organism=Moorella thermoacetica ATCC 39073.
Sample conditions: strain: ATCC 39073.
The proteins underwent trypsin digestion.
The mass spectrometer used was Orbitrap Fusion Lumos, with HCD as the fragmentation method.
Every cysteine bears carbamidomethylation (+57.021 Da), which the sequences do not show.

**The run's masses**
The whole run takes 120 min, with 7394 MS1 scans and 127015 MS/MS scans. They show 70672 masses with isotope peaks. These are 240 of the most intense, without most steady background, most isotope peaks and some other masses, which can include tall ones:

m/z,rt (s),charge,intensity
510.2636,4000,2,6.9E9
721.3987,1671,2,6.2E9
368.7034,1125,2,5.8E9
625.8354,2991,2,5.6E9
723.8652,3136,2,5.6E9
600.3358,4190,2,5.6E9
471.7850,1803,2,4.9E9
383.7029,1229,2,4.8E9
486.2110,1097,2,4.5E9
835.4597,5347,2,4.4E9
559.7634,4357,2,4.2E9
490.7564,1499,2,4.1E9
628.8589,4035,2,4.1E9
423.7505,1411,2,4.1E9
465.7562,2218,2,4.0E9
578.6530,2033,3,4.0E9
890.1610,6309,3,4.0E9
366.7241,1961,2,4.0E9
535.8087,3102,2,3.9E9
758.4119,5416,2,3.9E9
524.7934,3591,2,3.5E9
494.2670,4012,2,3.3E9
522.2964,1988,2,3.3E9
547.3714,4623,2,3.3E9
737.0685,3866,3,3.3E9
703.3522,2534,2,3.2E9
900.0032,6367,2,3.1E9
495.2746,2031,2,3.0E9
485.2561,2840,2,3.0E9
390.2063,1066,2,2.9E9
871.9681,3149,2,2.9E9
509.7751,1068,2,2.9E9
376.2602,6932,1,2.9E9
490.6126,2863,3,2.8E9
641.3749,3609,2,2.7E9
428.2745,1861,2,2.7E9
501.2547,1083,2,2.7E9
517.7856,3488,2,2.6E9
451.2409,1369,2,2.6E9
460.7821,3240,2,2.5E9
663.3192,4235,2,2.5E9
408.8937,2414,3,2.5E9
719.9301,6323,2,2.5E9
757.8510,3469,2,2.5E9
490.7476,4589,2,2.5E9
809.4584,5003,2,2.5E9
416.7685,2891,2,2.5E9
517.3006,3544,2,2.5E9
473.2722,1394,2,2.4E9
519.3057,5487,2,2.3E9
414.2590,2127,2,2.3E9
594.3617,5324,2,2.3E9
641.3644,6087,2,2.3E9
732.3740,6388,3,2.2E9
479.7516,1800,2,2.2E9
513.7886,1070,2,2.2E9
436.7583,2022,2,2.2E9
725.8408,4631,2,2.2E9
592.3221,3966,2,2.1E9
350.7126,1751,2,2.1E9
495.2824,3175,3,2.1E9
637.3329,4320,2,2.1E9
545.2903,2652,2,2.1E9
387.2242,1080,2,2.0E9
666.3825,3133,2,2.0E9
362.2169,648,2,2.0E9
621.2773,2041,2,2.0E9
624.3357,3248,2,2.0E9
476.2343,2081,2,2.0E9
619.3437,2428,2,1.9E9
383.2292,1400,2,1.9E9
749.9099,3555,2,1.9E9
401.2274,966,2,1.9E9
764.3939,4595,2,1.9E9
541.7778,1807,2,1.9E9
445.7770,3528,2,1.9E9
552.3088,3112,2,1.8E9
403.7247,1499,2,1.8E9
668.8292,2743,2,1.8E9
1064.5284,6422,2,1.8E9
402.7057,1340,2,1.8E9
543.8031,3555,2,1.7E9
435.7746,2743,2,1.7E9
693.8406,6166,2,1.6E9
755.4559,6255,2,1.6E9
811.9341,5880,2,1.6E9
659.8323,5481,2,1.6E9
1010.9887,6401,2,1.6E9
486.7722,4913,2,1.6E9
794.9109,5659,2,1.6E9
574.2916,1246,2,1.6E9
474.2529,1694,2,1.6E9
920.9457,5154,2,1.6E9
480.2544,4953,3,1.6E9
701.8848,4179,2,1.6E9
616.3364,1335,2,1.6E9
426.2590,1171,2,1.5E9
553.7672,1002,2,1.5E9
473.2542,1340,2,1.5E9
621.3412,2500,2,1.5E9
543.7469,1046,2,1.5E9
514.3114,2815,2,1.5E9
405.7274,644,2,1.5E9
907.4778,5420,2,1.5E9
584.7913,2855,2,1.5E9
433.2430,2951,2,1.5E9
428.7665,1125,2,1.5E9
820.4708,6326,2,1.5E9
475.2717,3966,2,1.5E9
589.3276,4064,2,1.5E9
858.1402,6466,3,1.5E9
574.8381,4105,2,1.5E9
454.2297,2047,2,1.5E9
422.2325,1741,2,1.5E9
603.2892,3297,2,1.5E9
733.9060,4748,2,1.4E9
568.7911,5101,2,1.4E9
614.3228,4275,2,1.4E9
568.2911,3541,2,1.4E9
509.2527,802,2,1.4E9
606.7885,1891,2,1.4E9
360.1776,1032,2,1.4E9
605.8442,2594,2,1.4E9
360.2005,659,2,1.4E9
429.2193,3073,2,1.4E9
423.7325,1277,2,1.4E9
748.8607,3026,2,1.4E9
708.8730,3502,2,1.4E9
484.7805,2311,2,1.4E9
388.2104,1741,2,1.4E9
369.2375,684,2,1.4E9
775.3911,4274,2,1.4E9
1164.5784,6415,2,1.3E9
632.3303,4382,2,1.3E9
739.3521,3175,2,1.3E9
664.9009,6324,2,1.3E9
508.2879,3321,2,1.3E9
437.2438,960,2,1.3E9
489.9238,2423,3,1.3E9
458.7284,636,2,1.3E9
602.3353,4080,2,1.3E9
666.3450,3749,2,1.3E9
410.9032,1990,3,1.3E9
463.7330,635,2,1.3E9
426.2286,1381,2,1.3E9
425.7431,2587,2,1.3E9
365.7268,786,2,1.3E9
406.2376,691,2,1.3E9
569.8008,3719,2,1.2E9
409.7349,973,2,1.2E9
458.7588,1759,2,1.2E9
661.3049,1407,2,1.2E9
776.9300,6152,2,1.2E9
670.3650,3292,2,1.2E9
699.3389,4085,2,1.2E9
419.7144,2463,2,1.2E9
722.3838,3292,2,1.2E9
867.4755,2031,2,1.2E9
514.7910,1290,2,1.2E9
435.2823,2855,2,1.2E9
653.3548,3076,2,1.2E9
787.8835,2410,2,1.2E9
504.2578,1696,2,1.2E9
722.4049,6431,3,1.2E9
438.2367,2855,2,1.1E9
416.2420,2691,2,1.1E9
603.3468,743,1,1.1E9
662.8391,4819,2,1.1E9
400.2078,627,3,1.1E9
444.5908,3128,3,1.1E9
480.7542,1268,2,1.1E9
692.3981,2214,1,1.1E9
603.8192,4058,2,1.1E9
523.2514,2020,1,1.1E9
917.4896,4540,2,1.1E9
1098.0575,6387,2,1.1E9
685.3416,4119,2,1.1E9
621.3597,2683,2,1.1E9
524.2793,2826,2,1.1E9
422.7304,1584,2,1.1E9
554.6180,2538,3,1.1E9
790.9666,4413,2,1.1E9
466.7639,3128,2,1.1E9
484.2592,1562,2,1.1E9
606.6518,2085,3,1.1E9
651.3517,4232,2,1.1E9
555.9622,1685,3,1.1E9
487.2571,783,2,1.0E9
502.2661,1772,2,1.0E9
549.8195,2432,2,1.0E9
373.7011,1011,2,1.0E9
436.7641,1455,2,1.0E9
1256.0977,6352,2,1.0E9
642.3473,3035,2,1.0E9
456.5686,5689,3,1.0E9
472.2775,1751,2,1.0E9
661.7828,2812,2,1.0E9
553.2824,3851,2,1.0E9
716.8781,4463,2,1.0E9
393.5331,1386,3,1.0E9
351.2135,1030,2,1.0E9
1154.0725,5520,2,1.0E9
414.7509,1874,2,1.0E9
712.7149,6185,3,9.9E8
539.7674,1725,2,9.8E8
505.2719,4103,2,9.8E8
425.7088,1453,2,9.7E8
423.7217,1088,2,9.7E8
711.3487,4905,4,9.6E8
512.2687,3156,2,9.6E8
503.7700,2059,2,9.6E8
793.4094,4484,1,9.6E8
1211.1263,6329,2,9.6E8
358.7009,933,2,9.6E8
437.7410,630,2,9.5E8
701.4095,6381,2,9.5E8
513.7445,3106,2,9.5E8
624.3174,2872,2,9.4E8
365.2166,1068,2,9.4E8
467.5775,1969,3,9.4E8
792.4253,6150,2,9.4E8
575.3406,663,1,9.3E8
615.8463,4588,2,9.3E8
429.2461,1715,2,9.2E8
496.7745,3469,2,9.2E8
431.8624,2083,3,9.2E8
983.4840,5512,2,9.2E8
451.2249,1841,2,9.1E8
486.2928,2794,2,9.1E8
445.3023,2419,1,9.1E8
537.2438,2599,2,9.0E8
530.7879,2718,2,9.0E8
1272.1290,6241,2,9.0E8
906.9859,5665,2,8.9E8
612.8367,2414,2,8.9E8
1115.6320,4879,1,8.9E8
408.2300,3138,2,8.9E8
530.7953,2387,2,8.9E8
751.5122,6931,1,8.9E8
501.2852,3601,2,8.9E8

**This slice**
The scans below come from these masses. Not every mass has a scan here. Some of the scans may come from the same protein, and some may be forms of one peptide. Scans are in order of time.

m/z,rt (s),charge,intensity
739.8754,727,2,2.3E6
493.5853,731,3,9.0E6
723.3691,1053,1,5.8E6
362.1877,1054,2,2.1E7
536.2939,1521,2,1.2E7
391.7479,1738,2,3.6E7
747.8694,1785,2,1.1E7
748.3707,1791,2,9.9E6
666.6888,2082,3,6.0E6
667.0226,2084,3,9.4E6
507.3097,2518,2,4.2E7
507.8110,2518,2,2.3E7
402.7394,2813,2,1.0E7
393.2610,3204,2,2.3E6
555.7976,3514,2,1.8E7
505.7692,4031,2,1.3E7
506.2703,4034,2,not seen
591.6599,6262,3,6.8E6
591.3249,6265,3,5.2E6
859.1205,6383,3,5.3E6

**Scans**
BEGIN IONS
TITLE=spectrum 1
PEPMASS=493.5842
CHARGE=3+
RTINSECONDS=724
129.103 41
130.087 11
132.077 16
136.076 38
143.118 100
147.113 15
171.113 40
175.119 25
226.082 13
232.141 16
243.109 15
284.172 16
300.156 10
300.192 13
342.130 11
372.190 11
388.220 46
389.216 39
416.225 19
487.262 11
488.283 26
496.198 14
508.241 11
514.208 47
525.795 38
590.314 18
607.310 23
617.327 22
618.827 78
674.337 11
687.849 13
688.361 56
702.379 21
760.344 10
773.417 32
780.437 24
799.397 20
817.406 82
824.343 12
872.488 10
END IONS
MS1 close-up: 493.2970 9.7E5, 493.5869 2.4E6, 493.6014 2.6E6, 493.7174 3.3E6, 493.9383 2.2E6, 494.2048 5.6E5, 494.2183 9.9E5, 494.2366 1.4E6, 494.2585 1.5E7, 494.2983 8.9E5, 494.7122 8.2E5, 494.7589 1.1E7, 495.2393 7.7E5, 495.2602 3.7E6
Call: NQGEGGRPPVAPGSR
Match confidence: 90%
Alternative assignments: none close
Fragment ions: 175.119 (y1); 226.082 (b2-NH3); 243.109 (b2); 416.225 (y4); 487.262 (y5); 488.283 (y10-H2O^2+); 525.795 (y11^2+); 590.314 (y12^2+); 618.827 (y13^2+); 674.337 (y14-NH3^2+); 780.437 (y8)
Probably co-isolated: KTDYVVAGEKPGSK/3 at m/z 493.60, with 147.113 (y1); 388.220 (y4); 508.241 (b4); 607.310 (b5); 702.379 (y7); 773.417 (y8); 872.488 (y9)

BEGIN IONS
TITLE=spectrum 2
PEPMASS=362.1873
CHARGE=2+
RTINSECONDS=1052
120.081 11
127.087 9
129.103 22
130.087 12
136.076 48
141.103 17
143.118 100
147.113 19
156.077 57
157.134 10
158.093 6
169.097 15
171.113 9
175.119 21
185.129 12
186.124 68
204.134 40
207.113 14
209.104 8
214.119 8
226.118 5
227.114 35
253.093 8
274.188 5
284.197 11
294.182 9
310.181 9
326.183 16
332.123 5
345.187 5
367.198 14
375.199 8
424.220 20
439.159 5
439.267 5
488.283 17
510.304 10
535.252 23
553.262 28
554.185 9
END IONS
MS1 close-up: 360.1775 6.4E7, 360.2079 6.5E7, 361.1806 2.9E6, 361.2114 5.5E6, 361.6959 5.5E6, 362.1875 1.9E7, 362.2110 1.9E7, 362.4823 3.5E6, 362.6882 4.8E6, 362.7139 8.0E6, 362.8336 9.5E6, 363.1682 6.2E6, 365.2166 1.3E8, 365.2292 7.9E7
Call: GIEGYGK
Match confidence: 90%
Alternative assignments: none close
Fragment ions: 129.103 (y1-H2O); 130.087 (y1-NH3); 136.076 (immonium Y); 143.118 (a2); 147.113 (y1); 171.113 (b2); 186.124 (y2-H2O); 204.134 (y2); 367.198 (y3); 424.220 (y4); 535.252 (y5-H2O); 553.262 (y5)

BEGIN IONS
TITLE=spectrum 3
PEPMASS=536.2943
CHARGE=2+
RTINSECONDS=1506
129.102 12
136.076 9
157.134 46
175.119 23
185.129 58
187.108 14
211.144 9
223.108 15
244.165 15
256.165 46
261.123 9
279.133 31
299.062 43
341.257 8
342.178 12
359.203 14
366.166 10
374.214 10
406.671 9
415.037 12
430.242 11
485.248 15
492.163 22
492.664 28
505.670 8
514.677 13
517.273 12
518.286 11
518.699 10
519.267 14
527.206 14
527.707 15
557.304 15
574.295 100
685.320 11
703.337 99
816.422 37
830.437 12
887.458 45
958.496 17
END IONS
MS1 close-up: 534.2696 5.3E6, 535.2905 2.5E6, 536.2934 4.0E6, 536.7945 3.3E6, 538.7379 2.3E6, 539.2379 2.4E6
Call: LAALEGSAPSR
Match confidence: 99%
Alternative assignments: none close
Fragment ions: 157.134 (a2); 175.119 (y1); 185.129 (b2); 256.165 (b3); 342.178 (y3-NH3); 359.203 (y3); 430.242 (y4); 517.273 (y5); 574.295 (y6); 703.337 (y7); 816.422 (y8); 887.458 (y9); 958.496 (y10)

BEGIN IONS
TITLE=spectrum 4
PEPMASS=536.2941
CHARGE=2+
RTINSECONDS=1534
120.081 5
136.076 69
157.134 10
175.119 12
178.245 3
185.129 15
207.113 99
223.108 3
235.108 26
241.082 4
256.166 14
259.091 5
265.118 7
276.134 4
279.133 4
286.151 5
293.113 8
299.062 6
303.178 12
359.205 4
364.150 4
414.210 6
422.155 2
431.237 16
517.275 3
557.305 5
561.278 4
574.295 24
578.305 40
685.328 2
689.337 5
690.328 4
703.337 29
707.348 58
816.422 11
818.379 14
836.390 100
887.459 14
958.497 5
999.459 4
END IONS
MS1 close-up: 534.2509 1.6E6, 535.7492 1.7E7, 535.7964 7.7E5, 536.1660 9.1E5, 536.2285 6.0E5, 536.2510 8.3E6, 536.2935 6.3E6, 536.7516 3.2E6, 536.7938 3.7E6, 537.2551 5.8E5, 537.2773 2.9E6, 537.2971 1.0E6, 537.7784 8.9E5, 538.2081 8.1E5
Same precursor as scan 3 and at about the same time. Shared peaks include that scan's y1, y3, y5, y6, y7, y8, y9 and y10.
Call: LAALEGSAPSR
Match confidence: 99%
Alternative assignments: none close
Fragment ions: 157.134 (a2); 175.119 (y1); 185.129 (b2); 256.166 (b3); 359.205 (y3); 517.275 (y5); 574.295 (y6); 685.328 (y7-H2O); 703.337 (y7); 816.422 (y8); 887.459 (y9); 958.497 (y10)
Probably co-isolated: AYEEFQQR/2 at m/z 535.75, with 235.108 (b2); 303.178 (y2); 364.150 (b3); 431.237 (y3); 578.305 (y4); 707.348 (y5); 836.390 (y6); 999.459 (y7)

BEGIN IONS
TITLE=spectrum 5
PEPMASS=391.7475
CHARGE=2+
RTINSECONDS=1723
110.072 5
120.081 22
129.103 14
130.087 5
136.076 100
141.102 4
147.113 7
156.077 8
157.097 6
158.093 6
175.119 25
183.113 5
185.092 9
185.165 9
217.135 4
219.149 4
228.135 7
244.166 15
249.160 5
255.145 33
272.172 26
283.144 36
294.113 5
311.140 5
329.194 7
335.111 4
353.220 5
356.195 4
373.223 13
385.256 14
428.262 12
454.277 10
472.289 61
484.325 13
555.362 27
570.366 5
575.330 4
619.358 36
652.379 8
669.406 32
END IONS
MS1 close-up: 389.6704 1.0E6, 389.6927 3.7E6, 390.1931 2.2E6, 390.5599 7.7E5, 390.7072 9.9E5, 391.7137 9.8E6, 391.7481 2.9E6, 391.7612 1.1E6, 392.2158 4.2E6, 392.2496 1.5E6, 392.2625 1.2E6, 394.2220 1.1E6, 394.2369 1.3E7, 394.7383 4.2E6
Call: INAVLPR
Match confidence: 99%
Alternative assignments: none close
Fragment ions: 158.093 (y1-NH3); 175.119 (y1); 228.135 (b2); 255.145 (y2-NH3); 272.172 (y2); 385.256 (y3); 484.325 (y4); 555.362 (y5); 652.379 (y6-NH3); 669.406 (y6)

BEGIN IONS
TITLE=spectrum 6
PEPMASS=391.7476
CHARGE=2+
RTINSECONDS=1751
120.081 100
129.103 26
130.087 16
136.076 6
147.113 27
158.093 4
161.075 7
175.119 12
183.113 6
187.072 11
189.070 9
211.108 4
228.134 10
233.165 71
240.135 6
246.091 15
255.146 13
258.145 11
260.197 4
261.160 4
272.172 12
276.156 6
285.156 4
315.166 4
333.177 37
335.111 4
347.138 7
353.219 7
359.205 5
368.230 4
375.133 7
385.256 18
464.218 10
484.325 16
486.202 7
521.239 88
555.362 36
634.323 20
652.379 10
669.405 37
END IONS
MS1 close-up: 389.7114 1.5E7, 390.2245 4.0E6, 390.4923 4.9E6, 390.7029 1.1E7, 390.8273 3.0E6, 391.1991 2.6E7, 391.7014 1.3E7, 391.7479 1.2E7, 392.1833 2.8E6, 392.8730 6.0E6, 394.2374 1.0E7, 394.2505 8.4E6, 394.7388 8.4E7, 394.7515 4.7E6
The same precursor as scan 5 and at about the same time. Recurring here: that scan's b2, y1, y2, y3, y4, y5 and y6.
Call: INAVLPR
Match confidence: 99%
Alternative assignments: none close
Fragment ions: 158.093 (y1-NH3); 175.119 (y1); 211.108 (b2-NH3); 228.134 (b2); 255.146 (y2-NH3); 272.172 (y2); 285.156 (internal NAV); 368.230 (y3-NH3); 385.256 (y3); 484.325 (y4); 555.362 (y5); 652.379 (y6-NH3); 669.405 (y6)
Probably co-isolated: FIGMGEK/2 at m/z 391.20, with 147.113 (y1); 261.160 (b2); 276.156 (y2); 333.177 (y3); 464.218 (y4); 521.239 (y5); 634.323 (y6)

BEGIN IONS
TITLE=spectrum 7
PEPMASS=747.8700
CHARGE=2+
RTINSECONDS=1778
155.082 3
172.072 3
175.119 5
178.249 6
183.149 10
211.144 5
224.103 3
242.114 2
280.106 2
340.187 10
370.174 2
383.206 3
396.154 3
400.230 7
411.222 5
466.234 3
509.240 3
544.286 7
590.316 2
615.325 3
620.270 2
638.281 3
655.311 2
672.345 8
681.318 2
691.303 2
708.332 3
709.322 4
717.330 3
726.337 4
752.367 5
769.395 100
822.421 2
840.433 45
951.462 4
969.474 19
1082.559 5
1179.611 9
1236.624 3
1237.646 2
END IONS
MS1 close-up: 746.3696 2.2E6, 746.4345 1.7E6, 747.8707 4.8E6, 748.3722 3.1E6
Call: GNSGPLEAPGAGSPAGR
Match confidence: 99%
Alternative assignments: none close
Fragment ions: 155.082 (internal GP); 172.072 (b2); 175.119 (y1); 183.149 (internal PL-CO); 211.144 (internal PL); 224.103 (internal SGP-H2O); 242.114 (internal SGP); 340.187 (internal PLE); 370.174 (internal PGAGS); 383.206 (y4-NH3); 396.154 (b5-NH3); 400.230 (y4); 411.222 (internal PLEA); 509.240 (b6-NH3); 544.286 (y6); 590.316 (y13^2+); 615.325 (y7); 638.281 (b7-NH3); 655.311 (b7); 672.345 (y8); 708.332 (b8-H2O); 709.322 (b8-NH3); 726.337 (b8); 752.367 (y9-NH3); 769.395 (y9); 822.421 (y10-H2O); 840.433 (y10); 951.462 (b11); 969.474 (y11); 1082.559 (y12); 1179.611 (y13); 1236.624 (y14)

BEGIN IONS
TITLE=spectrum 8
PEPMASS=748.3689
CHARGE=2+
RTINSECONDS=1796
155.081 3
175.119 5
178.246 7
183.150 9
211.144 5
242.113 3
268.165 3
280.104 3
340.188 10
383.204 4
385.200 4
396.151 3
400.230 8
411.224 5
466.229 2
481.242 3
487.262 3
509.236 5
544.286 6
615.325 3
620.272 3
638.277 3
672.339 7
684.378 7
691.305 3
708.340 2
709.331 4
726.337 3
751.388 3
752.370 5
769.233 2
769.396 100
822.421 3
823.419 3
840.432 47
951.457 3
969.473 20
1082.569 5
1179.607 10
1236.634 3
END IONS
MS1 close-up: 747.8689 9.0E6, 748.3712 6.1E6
Call: GNSGPLEAPGAGSPAGR as its M+1 isotope
Match confidence: 98%
Alternative assignments: none close
Fragment ions: 155.081 (internal GP); 175.119 (y1); 183.150 (internal PL-CO); 211.144 (internal PL); 242.113 (internal SGP); 268.165 (internal GPL); 340.188 (internal PLE); 383.204 (y4-NH3); 385.200 (y9^2+); 396.151 (b5-NH3); 400.230 (y4); 411.224 (internal PLEA); 487.262 (y5); 509.236 (b6-NH3); 544.286 (y6); 615.325 (y7); 638.277 (b7-NH3); 672.339 (y8); 708.340 (b8-H2O); 726.337 (b8); 751.388 (y9-H2O); 752.370 (y9-NH3); 769.396 (y9); 822.421 (y10-H2O); 823.419 (y10-H2O M+1); 840.432 (y10); 951.457 (b11); 969.473 (y11); 1082.569 (y12); 1179.607 (y13); 1236.634 (y14)

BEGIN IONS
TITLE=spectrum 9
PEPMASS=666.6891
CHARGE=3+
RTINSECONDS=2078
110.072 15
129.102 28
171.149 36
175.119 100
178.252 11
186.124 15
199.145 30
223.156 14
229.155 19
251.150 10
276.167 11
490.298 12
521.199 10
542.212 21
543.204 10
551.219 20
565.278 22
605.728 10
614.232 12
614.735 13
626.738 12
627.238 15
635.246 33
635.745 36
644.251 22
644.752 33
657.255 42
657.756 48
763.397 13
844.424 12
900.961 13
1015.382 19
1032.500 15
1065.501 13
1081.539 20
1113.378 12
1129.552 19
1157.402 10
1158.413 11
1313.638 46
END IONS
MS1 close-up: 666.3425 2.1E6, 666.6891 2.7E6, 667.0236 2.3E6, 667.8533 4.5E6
Call: VVITSGKPSPPGDTGDTLTR
Match confidence: 90%
Alternative assignments: none close
Fragment ions: 171.149 (a2); 175.119 (y1); 186.124 (y3-H2O^2+); 199.145 (b2); 276.167 (y2); 490.298 (y4); 543.204 (internal PGDTGD); 565.278 (y11^2+); 763.397 (y7); 1032.500 (y10); 1129.552 (y11); 1313.638 (y13)

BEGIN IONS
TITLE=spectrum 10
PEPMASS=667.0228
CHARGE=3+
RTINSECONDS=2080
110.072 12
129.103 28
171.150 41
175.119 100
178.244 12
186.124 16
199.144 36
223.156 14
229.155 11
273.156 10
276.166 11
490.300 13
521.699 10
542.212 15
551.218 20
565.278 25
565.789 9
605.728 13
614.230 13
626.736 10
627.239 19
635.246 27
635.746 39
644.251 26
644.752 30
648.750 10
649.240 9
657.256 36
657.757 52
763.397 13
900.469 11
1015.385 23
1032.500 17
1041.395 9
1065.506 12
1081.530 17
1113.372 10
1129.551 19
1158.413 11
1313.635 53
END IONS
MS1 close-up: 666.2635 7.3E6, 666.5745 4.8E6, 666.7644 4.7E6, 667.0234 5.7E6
Call: VVITSGKPSPPGDTGDTLTR as its M+1 isotope
Match confidence: 90%
Alternative assignments: none close
Fragment ions: 171.150 (a2); 175.119 (y1); 186.124 (y3-H2O^2+); 199.144 (b2); 273.156 (internal SGK); 276.166 (y2); 490.300 (y4); 565.278 (y11^2+); 763.397 (y7); 900.469 (y18^2+); 1032.500 (y10); 1129.551 (y11); 1313.635 (y13)

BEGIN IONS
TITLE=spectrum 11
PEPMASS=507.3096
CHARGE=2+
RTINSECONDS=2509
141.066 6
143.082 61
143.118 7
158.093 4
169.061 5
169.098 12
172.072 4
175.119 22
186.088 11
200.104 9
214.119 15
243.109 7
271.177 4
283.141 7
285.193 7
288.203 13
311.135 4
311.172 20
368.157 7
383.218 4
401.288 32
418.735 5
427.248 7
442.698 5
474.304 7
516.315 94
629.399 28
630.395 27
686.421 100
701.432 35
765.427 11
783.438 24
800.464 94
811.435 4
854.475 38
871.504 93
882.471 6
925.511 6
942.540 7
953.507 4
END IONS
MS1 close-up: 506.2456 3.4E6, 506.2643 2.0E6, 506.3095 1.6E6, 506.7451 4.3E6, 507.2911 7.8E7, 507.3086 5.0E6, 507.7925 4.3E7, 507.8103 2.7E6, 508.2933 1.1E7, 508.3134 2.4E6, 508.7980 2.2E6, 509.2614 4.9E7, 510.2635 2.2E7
Call: AAGLAGVTVVR
Match confidence: 99%
Alternative assignments: none close
Fragment ions: 143.082 (b2); 158.093 (y1-NH3); 175.119 (y1); 200.104 (b3); 474.304 (y4); 630.395 (y6); 701.432 (y7)
Probably co-isolated: AAANGIDIIR/2 at m/z 507.29, with 214.119 (b3); 288.203 (y2); 401.288 (y3); 516.315 (y4); 629.399 (y5); 686.421 (y6); 800.464 (y7); 871.504 (y8); 942.540 (y9)

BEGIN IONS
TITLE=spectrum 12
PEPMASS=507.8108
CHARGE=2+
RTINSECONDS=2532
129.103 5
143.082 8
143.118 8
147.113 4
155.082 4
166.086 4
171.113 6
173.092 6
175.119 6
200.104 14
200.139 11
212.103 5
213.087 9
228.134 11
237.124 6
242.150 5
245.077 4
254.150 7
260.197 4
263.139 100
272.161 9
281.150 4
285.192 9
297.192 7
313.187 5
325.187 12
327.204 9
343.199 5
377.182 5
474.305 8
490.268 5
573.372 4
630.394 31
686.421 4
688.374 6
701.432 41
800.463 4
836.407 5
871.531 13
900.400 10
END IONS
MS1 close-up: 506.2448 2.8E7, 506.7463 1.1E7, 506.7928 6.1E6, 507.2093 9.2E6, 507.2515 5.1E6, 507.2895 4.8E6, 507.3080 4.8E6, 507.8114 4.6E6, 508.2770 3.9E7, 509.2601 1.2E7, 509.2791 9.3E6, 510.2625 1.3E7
Call: AAGLAGVTVVR as its M+1 isotope
Match confidence: 99%
Alternative assignments: none close
Fragment ions: 143.082 (b2); 175.119 (y1); 200.104 (b3); 228.134 (internal AGV); 242.150 (internal AGL); 285.192 (a4); 313.187 (b4); 474.305 (y4); 573.372 (y5); 630.394 (y6); 701.432 (y7); 871.531 (y9)

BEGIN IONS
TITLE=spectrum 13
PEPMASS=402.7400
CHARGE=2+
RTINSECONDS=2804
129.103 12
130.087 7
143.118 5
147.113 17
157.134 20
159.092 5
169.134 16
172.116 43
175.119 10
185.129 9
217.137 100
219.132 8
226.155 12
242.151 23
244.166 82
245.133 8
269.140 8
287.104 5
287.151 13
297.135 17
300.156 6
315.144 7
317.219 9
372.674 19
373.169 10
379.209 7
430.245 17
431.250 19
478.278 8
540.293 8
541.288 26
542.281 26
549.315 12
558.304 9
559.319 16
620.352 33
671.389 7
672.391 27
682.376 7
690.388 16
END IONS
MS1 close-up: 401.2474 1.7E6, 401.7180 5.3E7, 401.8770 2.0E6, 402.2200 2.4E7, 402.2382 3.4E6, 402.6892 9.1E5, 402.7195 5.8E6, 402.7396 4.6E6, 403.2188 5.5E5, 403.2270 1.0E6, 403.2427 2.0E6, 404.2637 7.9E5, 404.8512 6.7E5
Call: ALAAVFGR
Match confidence: 90%
Alternative assignments: none close
Fragment ions: 157.134 (a2); 175.119 (y1); 185.129 (b2); 379.209 (y3); 478.278 (y4); 549.315 (y5); 620.352 (y6)

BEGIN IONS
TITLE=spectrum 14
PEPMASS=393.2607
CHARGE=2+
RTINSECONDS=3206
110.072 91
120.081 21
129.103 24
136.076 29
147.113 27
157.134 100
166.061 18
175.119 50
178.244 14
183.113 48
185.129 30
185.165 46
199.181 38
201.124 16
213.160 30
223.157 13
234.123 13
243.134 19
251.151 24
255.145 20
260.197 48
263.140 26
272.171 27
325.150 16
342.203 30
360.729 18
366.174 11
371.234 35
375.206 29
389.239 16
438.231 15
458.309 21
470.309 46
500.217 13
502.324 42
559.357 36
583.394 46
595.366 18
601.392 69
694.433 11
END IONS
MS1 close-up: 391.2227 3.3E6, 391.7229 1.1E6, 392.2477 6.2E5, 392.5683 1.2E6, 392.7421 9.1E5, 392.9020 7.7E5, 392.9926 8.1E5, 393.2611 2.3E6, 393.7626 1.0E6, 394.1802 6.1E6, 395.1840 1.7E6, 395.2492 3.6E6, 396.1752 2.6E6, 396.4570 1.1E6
Call: ALVLELK
Match confidence: 99%
Alternative assignments: none close
Fragment ions: 129.103 (y1-H2O); 147.113 (y1); 157.134 (a2); 185.129 (b2); 260.197 (y2); 342.203 (internal VLE); 371.234 (y3-H2O); 389.239 (y3); 502.324 (y4); 601.392 (y5)

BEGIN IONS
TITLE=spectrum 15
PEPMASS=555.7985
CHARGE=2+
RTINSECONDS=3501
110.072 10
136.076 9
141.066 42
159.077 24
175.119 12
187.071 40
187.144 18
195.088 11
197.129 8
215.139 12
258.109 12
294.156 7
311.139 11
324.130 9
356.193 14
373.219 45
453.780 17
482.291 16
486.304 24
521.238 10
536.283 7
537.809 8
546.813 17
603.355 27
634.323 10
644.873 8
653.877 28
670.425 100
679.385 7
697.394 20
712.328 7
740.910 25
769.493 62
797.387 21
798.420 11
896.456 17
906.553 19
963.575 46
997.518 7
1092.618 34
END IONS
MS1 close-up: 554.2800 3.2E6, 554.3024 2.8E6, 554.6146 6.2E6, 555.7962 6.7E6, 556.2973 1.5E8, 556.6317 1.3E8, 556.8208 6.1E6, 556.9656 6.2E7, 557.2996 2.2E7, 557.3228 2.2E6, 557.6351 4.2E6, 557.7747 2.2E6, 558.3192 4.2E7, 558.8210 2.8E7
Call: LTVYLGEGMK
Match confidence: 90%
Alternative assignments: none close
Fragment ions: 136.076 (immonium Y); 187.144 (a2); 197.129 (b2-H2O); 215.139 (b2); 521.238 (y5); 634.323 (y6); 797.387 (y7); 896.456 (y8)
Probably co-isolated: ADSSTLEGHVLALPTR/3 at m/z 556.30, with 175.119 (y1); 187.071 (b2); 373.219 (y3); 486.304 (y4); 670.425 (y6); 769.493 (y7); 906.553 (y8); 963.575 (y9); 1092.618 (y10)

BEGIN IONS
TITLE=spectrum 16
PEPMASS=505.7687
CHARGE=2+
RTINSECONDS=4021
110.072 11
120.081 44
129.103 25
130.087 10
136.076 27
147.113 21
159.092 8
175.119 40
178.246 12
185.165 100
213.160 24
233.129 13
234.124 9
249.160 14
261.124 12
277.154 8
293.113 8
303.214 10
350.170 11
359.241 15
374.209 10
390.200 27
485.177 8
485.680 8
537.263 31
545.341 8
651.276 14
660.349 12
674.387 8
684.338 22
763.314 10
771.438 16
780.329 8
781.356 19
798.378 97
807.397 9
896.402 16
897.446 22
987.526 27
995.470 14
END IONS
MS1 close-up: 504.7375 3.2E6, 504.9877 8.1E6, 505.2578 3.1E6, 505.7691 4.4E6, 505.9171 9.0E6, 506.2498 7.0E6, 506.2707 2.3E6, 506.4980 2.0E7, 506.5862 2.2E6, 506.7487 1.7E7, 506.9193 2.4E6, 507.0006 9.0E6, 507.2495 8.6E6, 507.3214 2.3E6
Call: LVNFFGADK
Match confidence: 99%
Alternative assignments: none close
Fragment ions: 120.081 (immonium F); 129.103 (y1-H2O); 130.087 (y1-NH3); 147.113 (y1); 185.165 (a2); 213.160 (b2); 390.200 (y4); 537.263 (y5); 660.349 (b6-H2O); 684.338 (y6); 781.356 (y7-NH3); 798.378 (y7); 897.446 (y8)

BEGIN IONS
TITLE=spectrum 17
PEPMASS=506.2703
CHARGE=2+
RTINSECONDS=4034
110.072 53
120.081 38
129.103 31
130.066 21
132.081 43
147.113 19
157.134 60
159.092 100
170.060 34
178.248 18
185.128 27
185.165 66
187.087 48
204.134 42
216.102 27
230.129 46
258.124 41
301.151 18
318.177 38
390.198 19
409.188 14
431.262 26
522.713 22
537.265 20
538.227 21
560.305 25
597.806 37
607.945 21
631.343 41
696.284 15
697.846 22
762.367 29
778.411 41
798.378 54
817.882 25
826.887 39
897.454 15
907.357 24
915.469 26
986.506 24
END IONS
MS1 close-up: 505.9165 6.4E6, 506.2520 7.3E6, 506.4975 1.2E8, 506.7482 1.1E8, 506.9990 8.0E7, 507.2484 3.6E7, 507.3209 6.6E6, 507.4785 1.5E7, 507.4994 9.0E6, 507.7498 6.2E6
Call: LVNFFGADK as its M+1 isotope
Match confidence: 99%
Alternative assignments: none close
Fragment ions: 120.081 (immonium F); 129.103 (y1-H2O); 147.113 (y1); 185.165 (a2); 187.087 (y4-NH3^2+); 390.198 (y4); 409.188 (internal NFF); 537.265 (y5); 798.378 (y7); 897.454 (y8)

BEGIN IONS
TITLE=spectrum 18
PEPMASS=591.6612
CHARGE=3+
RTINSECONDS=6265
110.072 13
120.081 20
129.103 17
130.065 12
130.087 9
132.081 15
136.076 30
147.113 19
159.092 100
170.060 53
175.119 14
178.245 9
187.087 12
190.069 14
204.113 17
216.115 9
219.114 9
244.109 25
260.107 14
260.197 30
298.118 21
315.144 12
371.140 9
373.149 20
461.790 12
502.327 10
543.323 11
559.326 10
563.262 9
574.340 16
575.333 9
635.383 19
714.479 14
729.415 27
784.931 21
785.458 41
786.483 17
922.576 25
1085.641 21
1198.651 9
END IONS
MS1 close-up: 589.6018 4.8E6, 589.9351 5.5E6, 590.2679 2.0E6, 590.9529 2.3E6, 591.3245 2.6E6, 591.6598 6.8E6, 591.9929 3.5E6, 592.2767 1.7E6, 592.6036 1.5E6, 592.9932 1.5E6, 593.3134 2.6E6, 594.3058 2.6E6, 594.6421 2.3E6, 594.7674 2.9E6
Call: WQGMALYHALVLELK as its M+1 isotope
Match confidence: 99%
Alternative assignments: none close
Fragment ions: 110.072 (immonium H); 129.103 (y1-H2O); 130.087 (y1-NH3); 136.076 (immonium Y); 147.113 (y1); 159.092 (immonium W); 260.107 (internal GMA); 260.197 (y2); 298.118 (b2-NH3); 315.144 (b2); 461.790 (y8^2+); 502.327 (y4); 543.323 (y9^2+); 635.383 (y11^2+); 714.479 (y6); 729.415 (y13^2+); 784.931 (y14-NH3^2+); 922.576 (y8); 1085.641 (y9)

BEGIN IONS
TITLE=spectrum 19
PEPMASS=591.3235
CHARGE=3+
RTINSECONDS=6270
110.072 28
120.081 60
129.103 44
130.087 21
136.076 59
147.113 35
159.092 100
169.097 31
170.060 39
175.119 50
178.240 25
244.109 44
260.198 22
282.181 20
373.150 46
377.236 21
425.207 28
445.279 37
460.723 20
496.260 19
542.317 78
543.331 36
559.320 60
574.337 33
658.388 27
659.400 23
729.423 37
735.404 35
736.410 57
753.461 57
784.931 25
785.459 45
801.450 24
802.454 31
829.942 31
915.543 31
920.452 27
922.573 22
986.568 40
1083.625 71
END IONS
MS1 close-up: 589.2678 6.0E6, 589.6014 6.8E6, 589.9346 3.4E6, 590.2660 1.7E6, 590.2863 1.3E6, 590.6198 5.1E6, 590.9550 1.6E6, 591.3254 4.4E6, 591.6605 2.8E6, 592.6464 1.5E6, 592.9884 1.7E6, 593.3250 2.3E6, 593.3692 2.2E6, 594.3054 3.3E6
Call: WQGMALYHALVLELK
Match confidence: 90%
Alternative assignments: none close
Fragment ions: 110.072 (immonium H); 129.103 (y1-H2O); 130.087 (y1-NH3); 136.076 (immonium Y); 147.113 (y1); 159.092 (immonium W); 260.198 (y2); 729.423 (y13^2+); 784.931 (y14-NH3^2+); 922.573 (y8)

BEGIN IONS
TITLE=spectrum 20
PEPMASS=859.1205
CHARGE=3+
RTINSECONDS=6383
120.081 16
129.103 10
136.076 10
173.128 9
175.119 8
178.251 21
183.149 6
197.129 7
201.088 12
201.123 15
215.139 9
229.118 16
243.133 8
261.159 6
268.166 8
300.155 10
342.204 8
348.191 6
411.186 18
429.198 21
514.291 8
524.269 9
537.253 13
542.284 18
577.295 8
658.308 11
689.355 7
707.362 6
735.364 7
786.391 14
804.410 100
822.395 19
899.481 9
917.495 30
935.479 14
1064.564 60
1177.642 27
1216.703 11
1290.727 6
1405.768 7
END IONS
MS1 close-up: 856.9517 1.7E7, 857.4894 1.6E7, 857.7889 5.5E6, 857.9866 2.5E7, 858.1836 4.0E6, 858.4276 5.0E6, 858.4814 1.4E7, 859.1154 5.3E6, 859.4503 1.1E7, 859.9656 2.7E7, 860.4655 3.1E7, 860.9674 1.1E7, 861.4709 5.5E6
Call: EMVQQGLITLADVEIISSAGTASNK
Match confidence: 90%
Alternative assignments: none close
Fragment ions: 129.103 (y1-H2O); 261.159 (y2); 348.191 (y3); 577.295 (y6); 735.364 (y8); 786.391 (b7); 822.395 (y9); 899.481 (b8); 935.479 (y10)
Probably co-isolated: EALDLIFLPGLSTSDK/2 at m/z 859.97, with 201.088 (b2); 429.198 (b4); 537.253 (y5); 542.284 (b5); 707.362 (y7); 804.410 (y8); 917.495 (y9); 1064.564 (y10); 1405.768 (y13)

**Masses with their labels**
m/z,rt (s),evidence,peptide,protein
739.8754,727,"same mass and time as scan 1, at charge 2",NQGEGGRPPVAPGSR,DNA-directed DNA polymerase (Q2RMH2)
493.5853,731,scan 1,NQGEGGRPPVAPGSR,DNA-directed DNA polymerase (Q2RMH2)
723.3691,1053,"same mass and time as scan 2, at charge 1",GIEGYGK,Uncharacterized protein (Q2RL33)
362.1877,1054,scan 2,GIEGYGK,Uncharacterized protein (Q2RL33)
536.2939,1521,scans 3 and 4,LAALEGSAPSR,DNA-directed DNA polymerase (Q2RMH2)
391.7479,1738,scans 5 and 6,INAVLPR,Uncharacterized protein (Q2RL33)
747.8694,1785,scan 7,GNSGPLEAPGAGSPAGR,DNA-directed DNA polymerase (Q2RMH2)
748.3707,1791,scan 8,GNSGPLEAPGAGSPAGR as its M+1 isotope,DNA-directed DNA polymerase (Q2RMH2)
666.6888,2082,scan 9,VVITSGKPSPPGDTGDTLTR,DNA-directed DNA polymerase (Q2RMH2)
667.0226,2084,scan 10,VVITSGKPSPPGDTGDTLTR as its M+1 isotope,DNA-directed DNA polymerase (Q2RMH2)
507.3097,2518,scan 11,AAGLAGVTVVR,Uncharacterized protein (Q2RL33)
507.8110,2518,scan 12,AAGLAGVTVVR as its M+1 isotope,Uncharacterized protein (Q2RL33)
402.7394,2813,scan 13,ALAAVFGR,DNA-directed DNA polymerase (Q2RMH2)
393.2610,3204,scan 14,ALVLELK,Uncharacterized protein (Q2RL33)
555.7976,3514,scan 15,LTVYLGEGMK,Uncharacterized protein (Q2RL33)
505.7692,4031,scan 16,LVNFFGADK,DNA-directed DNA polymerase (Q2RMH2)
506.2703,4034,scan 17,LVNFFGADK as its M+1 isotope,DNA-directed DNA polymerase (Q2RMH2)
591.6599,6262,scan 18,WQGMALYHALVLELK as its M+1 isotope,Uncharacterized protein (Q2RL33)
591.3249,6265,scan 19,WQGMALYHALVLELK,Uncharacterized protein (Q2RL33)
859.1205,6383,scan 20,EMVQQGLITLADVEIISSAGTASNK,Uncharacterized protein (Q2RL33)

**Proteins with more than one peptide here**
- Scans 1, 3, 4, 7, 8, 9, 10, 13, 16 and 17: 6 peptides of DNA-directed DNA polymerase (Moth_0027, Q2RMH2). These scans cover residues 382-392, 401-415, 424-440, 545-552 and 556-584 of its 589 residues.
- Scans 2, 5, 6, 11, 12, 14, 15, 18, 19 and 20: 7 peptides of Uncharacterized protein (Moth_0526, Q2RL33). These scans cover residues 9-51, 80-86 and 89-113 of its 123 residues.